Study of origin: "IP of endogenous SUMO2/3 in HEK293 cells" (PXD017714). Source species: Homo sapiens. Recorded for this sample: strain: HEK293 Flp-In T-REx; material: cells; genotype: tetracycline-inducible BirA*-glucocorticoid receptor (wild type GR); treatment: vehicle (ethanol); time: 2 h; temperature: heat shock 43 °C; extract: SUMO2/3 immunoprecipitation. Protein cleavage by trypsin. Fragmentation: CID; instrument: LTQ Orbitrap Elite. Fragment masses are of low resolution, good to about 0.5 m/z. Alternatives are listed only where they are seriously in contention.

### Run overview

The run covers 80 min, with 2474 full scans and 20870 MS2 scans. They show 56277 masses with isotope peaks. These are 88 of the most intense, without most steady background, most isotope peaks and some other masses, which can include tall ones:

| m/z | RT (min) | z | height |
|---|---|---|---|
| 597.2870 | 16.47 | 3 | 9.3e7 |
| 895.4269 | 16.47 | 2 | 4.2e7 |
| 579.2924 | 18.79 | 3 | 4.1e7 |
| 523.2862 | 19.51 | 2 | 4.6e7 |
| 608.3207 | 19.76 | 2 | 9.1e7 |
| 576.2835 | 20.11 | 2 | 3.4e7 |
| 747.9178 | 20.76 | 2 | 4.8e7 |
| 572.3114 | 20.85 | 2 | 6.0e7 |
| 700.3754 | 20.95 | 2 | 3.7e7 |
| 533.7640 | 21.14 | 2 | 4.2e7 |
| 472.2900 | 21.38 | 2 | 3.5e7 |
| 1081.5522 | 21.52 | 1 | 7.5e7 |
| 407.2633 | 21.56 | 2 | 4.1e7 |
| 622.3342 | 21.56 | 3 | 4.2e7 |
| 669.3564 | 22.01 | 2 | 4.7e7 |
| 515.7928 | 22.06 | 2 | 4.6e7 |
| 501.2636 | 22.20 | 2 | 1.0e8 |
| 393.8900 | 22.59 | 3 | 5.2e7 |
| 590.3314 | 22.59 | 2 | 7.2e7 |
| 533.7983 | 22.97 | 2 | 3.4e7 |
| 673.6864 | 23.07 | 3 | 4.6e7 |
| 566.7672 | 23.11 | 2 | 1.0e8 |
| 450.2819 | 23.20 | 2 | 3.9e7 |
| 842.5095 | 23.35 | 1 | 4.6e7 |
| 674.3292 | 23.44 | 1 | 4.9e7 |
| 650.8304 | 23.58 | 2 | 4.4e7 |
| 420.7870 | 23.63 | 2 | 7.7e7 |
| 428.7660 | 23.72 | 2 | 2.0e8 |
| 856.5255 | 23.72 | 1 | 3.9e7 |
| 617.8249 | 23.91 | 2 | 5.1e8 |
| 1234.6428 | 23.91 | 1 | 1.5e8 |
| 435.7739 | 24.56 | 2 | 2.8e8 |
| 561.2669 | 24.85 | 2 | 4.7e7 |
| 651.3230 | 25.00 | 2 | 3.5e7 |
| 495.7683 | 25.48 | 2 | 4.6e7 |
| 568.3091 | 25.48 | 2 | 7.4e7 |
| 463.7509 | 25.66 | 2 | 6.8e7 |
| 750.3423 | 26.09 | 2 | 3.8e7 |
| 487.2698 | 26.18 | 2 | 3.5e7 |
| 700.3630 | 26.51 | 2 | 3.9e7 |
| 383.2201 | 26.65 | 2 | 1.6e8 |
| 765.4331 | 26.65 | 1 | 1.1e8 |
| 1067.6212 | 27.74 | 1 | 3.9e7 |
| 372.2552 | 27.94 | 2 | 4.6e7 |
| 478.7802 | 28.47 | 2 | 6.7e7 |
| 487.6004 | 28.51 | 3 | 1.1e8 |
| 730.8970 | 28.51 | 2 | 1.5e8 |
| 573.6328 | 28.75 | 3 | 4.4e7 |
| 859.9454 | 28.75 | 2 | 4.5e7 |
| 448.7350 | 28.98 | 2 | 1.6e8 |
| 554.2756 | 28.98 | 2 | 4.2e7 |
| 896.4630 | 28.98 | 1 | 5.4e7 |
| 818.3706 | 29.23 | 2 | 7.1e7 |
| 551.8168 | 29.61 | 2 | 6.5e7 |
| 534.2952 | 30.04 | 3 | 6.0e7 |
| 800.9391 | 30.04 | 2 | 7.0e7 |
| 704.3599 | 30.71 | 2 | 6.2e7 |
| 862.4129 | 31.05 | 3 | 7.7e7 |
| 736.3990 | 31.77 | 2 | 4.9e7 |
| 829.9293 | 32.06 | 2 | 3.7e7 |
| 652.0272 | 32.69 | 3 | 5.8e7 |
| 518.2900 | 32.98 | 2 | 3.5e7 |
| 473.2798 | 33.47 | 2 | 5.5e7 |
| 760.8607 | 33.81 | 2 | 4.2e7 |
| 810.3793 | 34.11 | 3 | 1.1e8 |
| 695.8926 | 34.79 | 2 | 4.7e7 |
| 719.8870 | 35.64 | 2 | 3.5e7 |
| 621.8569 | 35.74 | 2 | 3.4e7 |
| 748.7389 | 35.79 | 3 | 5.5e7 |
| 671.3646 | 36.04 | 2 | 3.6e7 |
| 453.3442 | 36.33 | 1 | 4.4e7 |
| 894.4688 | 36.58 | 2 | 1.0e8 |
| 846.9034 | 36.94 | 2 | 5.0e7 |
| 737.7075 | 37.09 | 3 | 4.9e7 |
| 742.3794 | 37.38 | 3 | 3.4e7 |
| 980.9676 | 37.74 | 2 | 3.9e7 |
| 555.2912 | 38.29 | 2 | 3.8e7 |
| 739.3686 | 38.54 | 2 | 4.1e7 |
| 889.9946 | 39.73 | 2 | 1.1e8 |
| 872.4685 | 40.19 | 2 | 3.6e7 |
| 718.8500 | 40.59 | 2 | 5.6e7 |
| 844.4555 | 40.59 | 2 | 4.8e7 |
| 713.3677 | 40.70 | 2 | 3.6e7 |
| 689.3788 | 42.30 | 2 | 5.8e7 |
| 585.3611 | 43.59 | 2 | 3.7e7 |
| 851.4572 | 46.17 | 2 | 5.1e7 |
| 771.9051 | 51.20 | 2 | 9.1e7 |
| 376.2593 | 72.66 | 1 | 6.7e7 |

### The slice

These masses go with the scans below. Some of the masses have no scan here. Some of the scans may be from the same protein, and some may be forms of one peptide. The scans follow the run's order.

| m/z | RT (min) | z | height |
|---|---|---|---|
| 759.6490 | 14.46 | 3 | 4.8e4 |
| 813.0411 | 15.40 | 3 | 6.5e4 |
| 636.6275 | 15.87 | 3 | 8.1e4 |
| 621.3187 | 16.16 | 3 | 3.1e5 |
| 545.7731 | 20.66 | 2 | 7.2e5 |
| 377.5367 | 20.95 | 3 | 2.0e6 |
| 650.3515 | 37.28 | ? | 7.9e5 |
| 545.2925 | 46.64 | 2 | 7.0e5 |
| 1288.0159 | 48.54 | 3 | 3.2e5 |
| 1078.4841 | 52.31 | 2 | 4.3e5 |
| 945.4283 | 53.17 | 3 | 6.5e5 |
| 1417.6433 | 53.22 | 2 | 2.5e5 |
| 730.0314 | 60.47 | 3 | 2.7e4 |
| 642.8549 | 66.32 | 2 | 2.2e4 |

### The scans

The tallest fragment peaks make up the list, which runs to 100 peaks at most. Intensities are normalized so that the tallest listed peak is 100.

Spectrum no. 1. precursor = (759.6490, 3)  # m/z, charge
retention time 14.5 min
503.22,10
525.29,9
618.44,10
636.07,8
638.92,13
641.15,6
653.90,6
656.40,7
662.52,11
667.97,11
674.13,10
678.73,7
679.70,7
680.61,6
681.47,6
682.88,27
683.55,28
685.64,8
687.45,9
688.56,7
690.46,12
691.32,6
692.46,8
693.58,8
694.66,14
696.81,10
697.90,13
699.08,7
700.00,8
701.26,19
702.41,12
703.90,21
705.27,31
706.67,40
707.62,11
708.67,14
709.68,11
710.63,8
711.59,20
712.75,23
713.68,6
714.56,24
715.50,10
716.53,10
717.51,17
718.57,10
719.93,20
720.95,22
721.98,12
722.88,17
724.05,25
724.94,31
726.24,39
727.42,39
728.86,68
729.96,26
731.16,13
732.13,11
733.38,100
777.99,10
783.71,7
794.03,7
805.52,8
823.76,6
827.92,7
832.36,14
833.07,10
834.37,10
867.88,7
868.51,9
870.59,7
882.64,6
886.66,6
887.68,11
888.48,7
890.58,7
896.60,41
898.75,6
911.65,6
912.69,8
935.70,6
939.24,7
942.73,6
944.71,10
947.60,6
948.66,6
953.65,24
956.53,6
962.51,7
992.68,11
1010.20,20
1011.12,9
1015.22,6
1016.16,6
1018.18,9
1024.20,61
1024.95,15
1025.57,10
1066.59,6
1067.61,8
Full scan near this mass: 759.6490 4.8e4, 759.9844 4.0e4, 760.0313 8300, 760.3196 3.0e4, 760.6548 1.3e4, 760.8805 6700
Interpreted peaks: 503.22 (y5+), 618.44 (y6+ +D), 705.27 (y7+ +S), 834.37 (y8+ +E), 832.36 (y15++), 867.88 (y16++ +A), 896.60 (y17++ +G), 953.65 (y18++ +N), 1010.20 (y19++ +L)
Ranking: {"EELNGAM[+15.9949]EHTNSNESDSSPGR": "99%"}
From: Forkhead box protein P1 (FOXP1, Q9H334)

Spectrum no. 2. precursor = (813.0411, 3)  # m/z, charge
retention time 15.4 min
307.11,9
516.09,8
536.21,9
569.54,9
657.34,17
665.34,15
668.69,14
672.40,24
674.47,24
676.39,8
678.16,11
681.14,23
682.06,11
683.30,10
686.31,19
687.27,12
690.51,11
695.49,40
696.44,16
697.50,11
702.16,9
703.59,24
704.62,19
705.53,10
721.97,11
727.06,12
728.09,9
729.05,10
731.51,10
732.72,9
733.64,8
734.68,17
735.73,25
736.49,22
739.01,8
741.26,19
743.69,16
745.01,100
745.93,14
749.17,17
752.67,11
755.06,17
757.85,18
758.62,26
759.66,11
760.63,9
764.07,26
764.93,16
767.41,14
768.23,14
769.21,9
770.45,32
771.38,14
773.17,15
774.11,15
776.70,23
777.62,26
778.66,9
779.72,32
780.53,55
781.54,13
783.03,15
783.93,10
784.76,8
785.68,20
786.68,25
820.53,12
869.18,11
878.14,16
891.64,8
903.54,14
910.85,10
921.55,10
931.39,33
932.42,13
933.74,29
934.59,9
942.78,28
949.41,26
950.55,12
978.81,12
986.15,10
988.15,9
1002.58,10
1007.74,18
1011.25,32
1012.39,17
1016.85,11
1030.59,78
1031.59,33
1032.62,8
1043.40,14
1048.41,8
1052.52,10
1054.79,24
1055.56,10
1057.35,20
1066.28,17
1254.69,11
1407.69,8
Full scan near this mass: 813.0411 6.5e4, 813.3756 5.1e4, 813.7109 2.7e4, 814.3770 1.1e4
Interpreted peaks: 307.11 (y2+ +C[+57.0215]K), 657.34 (y6+), 820.53 (y7+ +Y), 1030.59 (y9+ +PL), 1254.69 (y11+ +SH), 745.01 (y13++ +PH), 878.14 (y15++ +EH), 942.78 (y16++ +E), 1011.25 (y17++ +H), 1054.79 (y18++ +S), 770.45 (y20+++ +SL), 949.41 (b8+), 1407.69 (b12+), 988.15 (b17++), 1016.85 (b18++ +G), 1066.28 (b19++ +V), 665.34 (b6-H2O+), 931.39 (b8-H2O+), 695.49 (b12-H2O++), 932.42 (b8-H2O+ 13C), 950.55 (b8+ 13C), 1031.59 (y9+ 13C)
Ranking: {"ESLSHEEHPHSHPLYGHGVC[+57.0215]K": "99%"}
From: Forkhead box protein P1 (FOXP1, Q9H334)

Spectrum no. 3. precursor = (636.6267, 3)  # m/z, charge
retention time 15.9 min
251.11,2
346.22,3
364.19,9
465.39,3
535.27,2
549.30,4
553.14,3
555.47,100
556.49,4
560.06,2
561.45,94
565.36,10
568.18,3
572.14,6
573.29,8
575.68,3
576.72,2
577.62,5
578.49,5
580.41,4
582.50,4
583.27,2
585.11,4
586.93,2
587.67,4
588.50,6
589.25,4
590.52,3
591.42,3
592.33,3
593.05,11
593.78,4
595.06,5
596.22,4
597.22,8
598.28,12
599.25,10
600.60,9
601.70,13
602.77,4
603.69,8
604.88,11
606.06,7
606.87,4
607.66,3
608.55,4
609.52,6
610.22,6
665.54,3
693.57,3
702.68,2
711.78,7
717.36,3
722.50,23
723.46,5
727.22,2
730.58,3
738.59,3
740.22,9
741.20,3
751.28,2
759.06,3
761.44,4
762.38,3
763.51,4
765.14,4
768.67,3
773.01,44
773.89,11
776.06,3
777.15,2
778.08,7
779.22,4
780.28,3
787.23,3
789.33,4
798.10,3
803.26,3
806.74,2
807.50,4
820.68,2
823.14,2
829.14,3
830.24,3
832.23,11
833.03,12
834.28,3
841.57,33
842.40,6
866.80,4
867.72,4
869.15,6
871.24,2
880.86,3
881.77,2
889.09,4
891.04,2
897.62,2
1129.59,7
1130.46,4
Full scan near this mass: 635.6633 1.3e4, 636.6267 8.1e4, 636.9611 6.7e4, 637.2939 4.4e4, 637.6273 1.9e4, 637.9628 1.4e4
Interpreted peaks: 740.22 (y6+), 565.36 (y9++ +PYE), 722.50 (y12++ +GEK), 841.57 (y14++ +HT), 561.45 (y14+++), 465.39 (b4+), 555.47 (y14-H2O+++), 593.05 (y15-H2O+++), 364.19 (y3+ or b3+), 773.01 (y13++ or b13++), 741.20 (y6+ 13C)
Ranking: {"IIHTGEKPYEC[+57.0215]SEC[+57.0215]GK": "99%"}
From: Zinc finger protein with KRAB and SCAN domains 1 (ZKSCAN1, P17029) (or a close relative)

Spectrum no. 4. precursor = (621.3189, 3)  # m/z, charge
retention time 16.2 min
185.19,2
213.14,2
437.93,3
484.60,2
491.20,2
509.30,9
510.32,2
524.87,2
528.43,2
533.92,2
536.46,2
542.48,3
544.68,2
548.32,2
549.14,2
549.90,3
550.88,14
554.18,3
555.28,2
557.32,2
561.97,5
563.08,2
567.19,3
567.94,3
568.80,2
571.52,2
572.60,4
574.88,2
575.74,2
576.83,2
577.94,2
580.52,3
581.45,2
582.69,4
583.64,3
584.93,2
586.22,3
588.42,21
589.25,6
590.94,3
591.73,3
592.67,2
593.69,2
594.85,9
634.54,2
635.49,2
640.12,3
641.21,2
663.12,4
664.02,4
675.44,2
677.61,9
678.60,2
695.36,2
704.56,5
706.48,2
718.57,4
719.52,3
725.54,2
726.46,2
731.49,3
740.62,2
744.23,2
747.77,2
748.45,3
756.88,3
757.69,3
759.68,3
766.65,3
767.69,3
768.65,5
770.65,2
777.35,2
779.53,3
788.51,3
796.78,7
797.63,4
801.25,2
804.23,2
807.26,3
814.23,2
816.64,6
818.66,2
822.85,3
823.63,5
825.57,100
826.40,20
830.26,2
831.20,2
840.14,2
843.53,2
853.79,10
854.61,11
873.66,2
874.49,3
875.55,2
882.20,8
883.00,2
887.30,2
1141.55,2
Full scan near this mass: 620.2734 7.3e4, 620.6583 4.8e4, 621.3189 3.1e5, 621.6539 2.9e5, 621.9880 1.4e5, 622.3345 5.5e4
Interpreted peaks: 509.30 (y6+), 561.97 (y13++), 825.57 (y18++), 550.88 (y18+++), 588.42 (y19+++ +L), 677.61 (b14++), 853.79 (b19++), 185.19 (a2+), 510.32 (y6+ 13C)
Ranking: {"VLGGQERPGPGPAHPGGAAH": "99%"}
From: AT-rich interactive domain-containing protein 3A (ARID3A, Q99856)

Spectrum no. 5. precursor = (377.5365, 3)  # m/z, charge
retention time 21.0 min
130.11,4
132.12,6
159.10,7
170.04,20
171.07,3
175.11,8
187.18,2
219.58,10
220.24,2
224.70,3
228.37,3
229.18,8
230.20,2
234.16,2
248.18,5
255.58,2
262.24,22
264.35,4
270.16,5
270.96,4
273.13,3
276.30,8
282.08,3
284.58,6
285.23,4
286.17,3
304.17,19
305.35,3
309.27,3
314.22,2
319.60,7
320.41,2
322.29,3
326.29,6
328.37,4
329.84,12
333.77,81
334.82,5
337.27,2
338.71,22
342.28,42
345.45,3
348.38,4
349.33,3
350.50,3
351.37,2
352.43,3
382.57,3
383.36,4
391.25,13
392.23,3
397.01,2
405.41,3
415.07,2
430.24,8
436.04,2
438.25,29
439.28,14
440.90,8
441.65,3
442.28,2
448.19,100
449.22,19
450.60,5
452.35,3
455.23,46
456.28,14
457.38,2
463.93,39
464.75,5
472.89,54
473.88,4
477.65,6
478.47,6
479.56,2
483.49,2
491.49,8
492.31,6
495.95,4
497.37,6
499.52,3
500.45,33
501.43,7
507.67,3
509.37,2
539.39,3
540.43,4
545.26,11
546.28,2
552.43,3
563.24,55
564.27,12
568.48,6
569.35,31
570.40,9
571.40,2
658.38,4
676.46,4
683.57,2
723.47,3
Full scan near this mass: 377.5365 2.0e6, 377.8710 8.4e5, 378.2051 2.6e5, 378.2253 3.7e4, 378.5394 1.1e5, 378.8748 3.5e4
Interpreted peaks: none
Ranking: no reliable match

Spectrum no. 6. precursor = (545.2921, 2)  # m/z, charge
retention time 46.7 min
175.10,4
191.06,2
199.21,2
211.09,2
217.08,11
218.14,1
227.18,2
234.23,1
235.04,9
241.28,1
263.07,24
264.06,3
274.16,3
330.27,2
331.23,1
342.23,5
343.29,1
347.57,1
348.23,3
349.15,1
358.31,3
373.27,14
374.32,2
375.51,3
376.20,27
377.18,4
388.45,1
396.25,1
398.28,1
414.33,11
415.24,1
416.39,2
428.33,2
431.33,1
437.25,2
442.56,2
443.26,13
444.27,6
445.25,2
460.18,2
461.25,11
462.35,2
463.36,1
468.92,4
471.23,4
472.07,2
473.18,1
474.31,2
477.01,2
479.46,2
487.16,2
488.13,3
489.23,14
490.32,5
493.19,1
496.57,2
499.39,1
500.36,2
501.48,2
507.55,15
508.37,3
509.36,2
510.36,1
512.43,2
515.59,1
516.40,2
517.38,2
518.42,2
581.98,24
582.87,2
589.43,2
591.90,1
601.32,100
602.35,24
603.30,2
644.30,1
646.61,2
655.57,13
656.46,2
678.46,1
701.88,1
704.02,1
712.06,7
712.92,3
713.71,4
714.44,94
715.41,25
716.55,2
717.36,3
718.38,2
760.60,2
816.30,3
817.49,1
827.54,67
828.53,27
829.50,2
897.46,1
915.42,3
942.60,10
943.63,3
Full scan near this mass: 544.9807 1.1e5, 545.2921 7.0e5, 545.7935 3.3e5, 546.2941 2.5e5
Interpreted peaks: 175.10 (y1+ +R), 489.23 (y4+ +QAD), 274.16 (b2+ +LC[+57.0215]), 488.13 (b4+ +TL), 601.32 (b5+ +L), 915.42 (b8+ +QAD), 490.32 (y4+ 13C)
Ranking: {"LC[+57.0215]TLLQADR": "75%", "something unlisted": "25%"}
From: Rod cGMP-specific 3',5'-cyclic phosphodiesterase subunit beta (PDE6B, P35913), if the peptide is right

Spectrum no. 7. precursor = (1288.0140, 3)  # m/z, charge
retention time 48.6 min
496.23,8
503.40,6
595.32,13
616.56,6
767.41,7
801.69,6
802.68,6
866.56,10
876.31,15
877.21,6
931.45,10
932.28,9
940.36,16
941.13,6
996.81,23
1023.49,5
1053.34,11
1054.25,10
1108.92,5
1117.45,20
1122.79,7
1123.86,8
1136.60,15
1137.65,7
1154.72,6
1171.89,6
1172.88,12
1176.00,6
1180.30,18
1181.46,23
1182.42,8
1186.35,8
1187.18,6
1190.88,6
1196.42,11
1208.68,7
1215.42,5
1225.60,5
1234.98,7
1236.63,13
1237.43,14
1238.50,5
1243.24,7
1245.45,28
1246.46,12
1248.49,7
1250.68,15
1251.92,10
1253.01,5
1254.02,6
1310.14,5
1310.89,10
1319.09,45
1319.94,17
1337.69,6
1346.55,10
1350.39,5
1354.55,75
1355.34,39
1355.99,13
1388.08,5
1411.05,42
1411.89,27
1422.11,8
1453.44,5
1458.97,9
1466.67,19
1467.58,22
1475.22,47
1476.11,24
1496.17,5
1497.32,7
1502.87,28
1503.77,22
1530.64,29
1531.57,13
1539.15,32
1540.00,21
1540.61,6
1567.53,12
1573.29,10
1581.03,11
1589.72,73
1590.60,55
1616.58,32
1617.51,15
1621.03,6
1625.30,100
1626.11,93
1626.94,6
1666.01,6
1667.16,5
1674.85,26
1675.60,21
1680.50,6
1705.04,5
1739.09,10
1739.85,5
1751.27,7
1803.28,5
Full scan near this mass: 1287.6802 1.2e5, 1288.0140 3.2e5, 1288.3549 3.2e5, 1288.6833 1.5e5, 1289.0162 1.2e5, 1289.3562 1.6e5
Interpreted peaks: 503.40 (y4+), 616.56 (y5+ +L), 866.56 (y7+ +HL), 1122.79 (y9+ +QQ), 1250.68 (y10+ +Q), 1621.03 (y13+ +QQ[+0.9840]L), 1181.46 (y19++), 1319.09 (y21++ +FQ), 1411.05 (y23++ +LA), 1475.22 (y24++ +Q), 1539.15 (y25++ +Q), 1589.72 (y26++ +T), 1625.30 (y27++ +A), 1674.85 (y28++ +V), 1739.09 (y29++ +Q), 1803.28 (y30++ +Q), 1154.72 (b10+), 1225.60 (b11+ +A), 1567.53 (b26++), 1680.50 (b28++ +LL), 1172.88 (y19-H2O++), 1236.63 (y20-H2O++), 1581.03 (y26-H2O++), 1616.58 (y27-H2O++), 496.23 (b4-H2O+), 595.32 (b5-H2O+), 767.41 (b7-H2O+), 1023.49 (b9-H2O+), 1136.60 (b10-H2O+), 1208.68 (b11-NH3+), 1354.55 (y22++ or b12-H2O+)
Ranking: {"EQQQVATQQLAFQQQLLQMQQ[+0.9840]LQQQHLLSLQR": "25%", "EQQQVATQQLAFQQQLLQMQ[+0.9840]QLQQQHLLSLQR": "20%", "EQQQVATQQLAFQQQLLQMQQLQ[+0.9840]QQHLLSLQR": "10%", "EQQQVATQQLAFQQQLLQ[+0.9840]MQQLQQQHLLSLQR": "10%", "something unlisted": "35%"}
These differ only in where the modification sits.
From: Forkhead box protein P1 (FOXP1, Q9H334), if the peptide is right

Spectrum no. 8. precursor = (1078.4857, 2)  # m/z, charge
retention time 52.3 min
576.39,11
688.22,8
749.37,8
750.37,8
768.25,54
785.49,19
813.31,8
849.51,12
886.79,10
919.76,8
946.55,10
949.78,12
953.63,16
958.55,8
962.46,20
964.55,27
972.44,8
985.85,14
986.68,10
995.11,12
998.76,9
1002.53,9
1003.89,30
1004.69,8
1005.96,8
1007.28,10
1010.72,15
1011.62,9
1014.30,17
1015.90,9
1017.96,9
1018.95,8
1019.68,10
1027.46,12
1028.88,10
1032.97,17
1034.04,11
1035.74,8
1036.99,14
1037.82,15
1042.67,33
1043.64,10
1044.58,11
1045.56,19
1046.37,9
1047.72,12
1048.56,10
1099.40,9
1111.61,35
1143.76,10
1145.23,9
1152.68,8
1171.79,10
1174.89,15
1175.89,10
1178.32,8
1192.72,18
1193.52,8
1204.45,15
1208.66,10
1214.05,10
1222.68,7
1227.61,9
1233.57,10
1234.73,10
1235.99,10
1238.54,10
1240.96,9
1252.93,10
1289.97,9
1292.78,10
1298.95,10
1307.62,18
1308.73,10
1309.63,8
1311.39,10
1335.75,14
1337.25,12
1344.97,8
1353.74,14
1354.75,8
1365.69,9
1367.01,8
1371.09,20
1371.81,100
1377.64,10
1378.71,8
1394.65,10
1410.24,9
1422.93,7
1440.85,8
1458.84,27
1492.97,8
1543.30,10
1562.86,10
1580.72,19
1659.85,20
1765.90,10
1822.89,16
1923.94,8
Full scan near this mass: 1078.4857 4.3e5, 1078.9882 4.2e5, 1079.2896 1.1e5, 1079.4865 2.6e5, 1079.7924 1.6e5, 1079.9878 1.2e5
Interpreted peaks: 576.39 (y6+), 849.51 (y8+ +SW), 964.55 (y9+ +D), 1111.61 (y10+ +F), 1371.81 (y12+ +PY), 1458.84 (y13+ +S), 1659.85 (y15+ +NS), 785.49 (b7+), 1045.56 (b9+ +PY), 1192.72 (b10+ +F), 1307.62 (b11+ +D), 1394.65 (b12+ +S), 1580.72 (b13+ +W), 1765.90 (b15+ +GQ), 1923.94 (b17+ +GT), 946.55 (y9-H2O+), 1353.74 (y12-H2O+), 1440.85 (y13-H2O+), 1377.64 (b12-NH3+), 1562.86 (b13-H2O+), 1822.89 (y16+ or b16+), 1046.37 (b9+ 13C), 1193.52 (b10+ 13C), 1308.73 (b11+ 13C), 1378.71 (b12-NH3+ 13C)
Ranking: {"GIYYNSSPYFDSWGQGTTL": "99%"}

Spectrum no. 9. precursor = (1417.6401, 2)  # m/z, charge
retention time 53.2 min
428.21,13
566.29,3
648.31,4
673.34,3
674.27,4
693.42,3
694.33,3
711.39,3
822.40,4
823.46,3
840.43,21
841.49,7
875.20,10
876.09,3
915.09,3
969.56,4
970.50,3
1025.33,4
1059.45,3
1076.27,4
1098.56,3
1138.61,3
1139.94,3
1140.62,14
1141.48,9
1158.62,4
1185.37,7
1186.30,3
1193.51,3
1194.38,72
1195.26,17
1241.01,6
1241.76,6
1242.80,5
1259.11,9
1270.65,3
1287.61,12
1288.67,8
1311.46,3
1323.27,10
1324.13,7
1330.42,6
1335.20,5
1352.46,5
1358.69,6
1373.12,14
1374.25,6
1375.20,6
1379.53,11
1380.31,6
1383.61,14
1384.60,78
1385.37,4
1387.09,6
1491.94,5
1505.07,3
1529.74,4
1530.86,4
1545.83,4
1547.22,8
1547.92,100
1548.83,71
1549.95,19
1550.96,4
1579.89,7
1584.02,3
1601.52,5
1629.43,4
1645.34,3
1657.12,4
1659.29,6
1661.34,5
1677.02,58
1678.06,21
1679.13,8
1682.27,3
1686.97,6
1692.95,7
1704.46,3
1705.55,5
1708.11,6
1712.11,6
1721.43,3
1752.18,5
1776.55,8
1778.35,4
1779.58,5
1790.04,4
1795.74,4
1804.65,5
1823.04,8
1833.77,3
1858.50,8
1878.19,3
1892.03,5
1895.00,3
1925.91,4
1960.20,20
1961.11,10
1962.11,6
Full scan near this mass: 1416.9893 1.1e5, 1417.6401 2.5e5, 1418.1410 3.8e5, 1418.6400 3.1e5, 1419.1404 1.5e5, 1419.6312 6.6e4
Interpreted peaks: 648.31 (y5+), 1547.92 (y13+), 1677.02 (y14+ +E), 1960.20 (y17+ +PSV), 1194.38 (y21++), 1323.27 (y23++ +EE), 673.34 (b5+), 875.20 (b7+ +SD), 1059.45 (b9+ +PS), 1158.62 (b10+ +V), 1287.61 (b11+ +E), 1384.60 (b12+ +P), 428.21 (y3-H2O+), 1140.62 (b10-H2O+), 1270.65 (b11-NH3+), 876.09 (b7+ 13C), 1288.67 (b11+ 13C), 1548.83 (y13+ 13C), 1678.06 (y14+ 13C), 1961.11 (y17+ 13C)
Ranking: {"[+42.0106]-M[+15.9949]EEPQSDPSVEPPLSQETFSDLWK": "90%"}
From: Cellular tumor antigen p53 (TP53, P04637)

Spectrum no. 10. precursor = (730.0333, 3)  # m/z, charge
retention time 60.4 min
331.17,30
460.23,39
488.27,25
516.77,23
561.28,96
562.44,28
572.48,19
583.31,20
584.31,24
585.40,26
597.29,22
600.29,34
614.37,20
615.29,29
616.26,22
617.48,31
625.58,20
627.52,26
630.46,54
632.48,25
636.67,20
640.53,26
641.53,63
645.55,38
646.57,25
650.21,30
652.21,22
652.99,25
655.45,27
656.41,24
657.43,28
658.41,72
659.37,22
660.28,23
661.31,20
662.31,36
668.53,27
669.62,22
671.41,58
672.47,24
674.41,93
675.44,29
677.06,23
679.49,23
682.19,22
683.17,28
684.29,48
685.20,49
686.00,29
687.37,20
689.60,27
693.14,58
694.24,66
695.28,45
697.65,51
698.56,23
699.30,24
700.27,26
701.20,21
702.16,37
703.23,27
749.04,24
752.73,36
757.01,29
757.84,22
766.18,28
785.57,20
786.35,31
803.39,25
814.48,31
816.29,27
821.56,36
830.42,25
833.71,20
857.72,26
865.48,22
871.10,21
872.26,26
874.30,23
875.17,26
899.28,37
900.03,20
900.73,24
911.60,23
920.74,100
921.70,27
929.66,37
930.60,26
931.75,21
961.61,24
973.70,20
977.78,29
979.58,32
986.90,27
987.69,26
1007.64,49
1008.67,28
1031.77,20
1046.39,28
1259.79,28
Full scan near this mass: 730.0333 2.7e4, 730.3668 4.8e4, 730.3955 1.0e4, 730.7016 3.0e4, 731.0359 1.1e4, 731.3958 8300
Interpreted peaks: 460.23 (y4+), 561.28 (y5+ +T), 674.41 (y6+ +L), 821.56 (y7+ +F), 979.58 (y9+ +GT), 645.55 (y11++ +FY), 702.16 (y12++ +L), 766.18 (y13++ +Q), 658.41 (b6+), 786.35 (b7+ +Q), 684.29 (b12++), 814.48 (b14++ +FL), 1007.64 (b18++), 331.17 (b3+ or y3+), 929.66 (y16++ or b16++), 562.44 (y5+ 13C), 659.37 (b6+ 13C), 675.44 (y6+ 13C)
Ranking: {"SENPMVQLFYGTFLTEGVR": "99%"}
From: Ubiquitin carboxyl-terminal hydrolase 28 (USP28, Q96RU2)

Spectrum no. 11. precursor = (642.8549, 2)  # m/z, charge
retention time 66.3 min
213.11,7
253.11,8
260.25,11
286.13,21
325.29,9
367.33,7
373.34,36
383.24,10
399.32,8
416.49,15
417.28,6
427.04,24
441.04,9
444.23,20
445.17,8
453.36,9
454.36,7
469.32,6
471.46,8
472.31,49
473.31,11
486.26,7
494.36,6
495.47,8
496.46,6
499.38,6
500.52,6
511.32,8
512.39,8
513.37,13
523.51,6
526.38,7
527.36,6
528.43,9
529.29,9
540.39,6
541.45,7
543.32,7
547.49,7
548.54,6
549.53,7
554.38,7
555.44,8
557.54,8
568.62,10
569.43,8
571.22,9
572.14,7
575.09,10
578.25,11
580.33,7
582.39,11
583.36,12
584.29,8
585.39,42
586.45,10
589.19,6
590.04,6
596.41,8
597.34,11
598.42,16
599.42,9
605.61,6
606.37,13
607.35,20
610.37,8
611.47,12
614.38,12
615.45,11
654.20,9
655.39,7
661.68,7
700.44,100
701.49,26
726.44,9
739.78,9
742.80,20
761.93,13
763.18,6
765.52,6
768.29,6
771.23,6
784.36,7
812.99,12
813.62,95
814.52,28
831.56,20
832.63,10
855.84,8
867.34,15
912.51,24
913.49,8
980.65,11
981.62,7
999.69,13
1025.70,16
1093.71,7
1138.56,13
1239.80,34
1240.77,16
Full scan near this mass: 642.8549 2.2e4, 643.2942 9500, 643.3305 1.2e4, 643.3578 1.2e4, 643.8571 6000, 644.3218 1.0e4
Interpreted peaks: 260.25 (y2+ +LK), 373.34 (y3+ +L), 726.44 (y6+ +PQQ), 813.62 (y7+ +S), 999.69 (y8+ +W), 500.52 (y8++), 286.13 (b2+ +ER), 472.31 (b3+ +W), 784.36 (b6+ +SPQ), 912.51 (b7+ +Q), 1025.70 (b8+ +L), 1138.56 (b9+ +L), 541.45 (b4-H2O+), 444.23 (a3+), 473.31 (b3+ 13C), 814.52 (y7+ 13C), 913.49 (b7+ 13C)
Ranking: {"ERWSPQQLLK": "99%"}
From: eIF-2-alpha kinase GCN2 (EIF2AK4, Q9P2K8)

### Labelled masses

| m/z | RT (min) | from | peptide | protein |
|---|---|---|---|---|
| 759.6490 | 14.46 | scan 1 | EELNGAM[+15.9949]EHTNSNESDSSPGR | FOXP1 |
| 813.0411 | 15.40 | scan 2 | ESLSHEEHPHSHPLYGHGVC[+57.0215]K | FOXP1 |
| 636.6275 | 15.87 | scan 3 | IIHTGEKPYEC[+57.0215]SEC[+57.0215]GK | ZKSCAN1 (or a close relative) |
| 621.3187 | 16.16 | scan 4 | VLGGQERPGPGPAHPGGAAH | ARID3A |
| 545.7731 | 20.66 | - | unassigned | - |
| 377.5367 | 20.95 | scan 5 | unassigned | - |
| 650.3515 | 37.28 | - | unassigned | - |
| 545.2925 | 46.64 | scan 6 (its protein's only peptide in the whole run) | LC[+57.0215]TLLQADR (uncertain) | PDE6B, if the peptide is right (rests on one peptide) |
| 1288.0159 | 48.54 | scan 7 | EQQQVATQQLAFQQQLLQMQQ[+0.9840]LQQQHLLSLQR (only a guess) | FOXP1, if the peptide is right |
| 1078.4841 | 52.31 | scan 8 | GIYYNSSPYFDSWGQGTTL | - |
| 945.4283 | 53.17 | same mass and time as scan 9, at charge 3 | [+42.0106]-M[+15.9949]EEPQSDPSVEPPLSQETFSDLWK | TP53 |
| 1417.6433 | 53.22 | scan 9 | [+42.0106]-M[+15.9949]EEPQSDPSVEPPLSQETFSDLWK | TP53 |
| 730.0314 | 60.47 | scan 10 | SENPMVQLFYGTFLTEGVR | USP28 |
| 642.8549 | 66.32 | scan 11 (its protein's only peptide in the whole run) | ERWSPQQLLK | EIF2AK4 (rests on one peptide) |

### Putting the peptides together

- Scans 1 and 2: 2 peptides of Forkhead box protein P1 (FOXP1, Q9H334). These scans cover residues 289-309 and 604-624 of its 677 residues. Scan 7 may belong here too.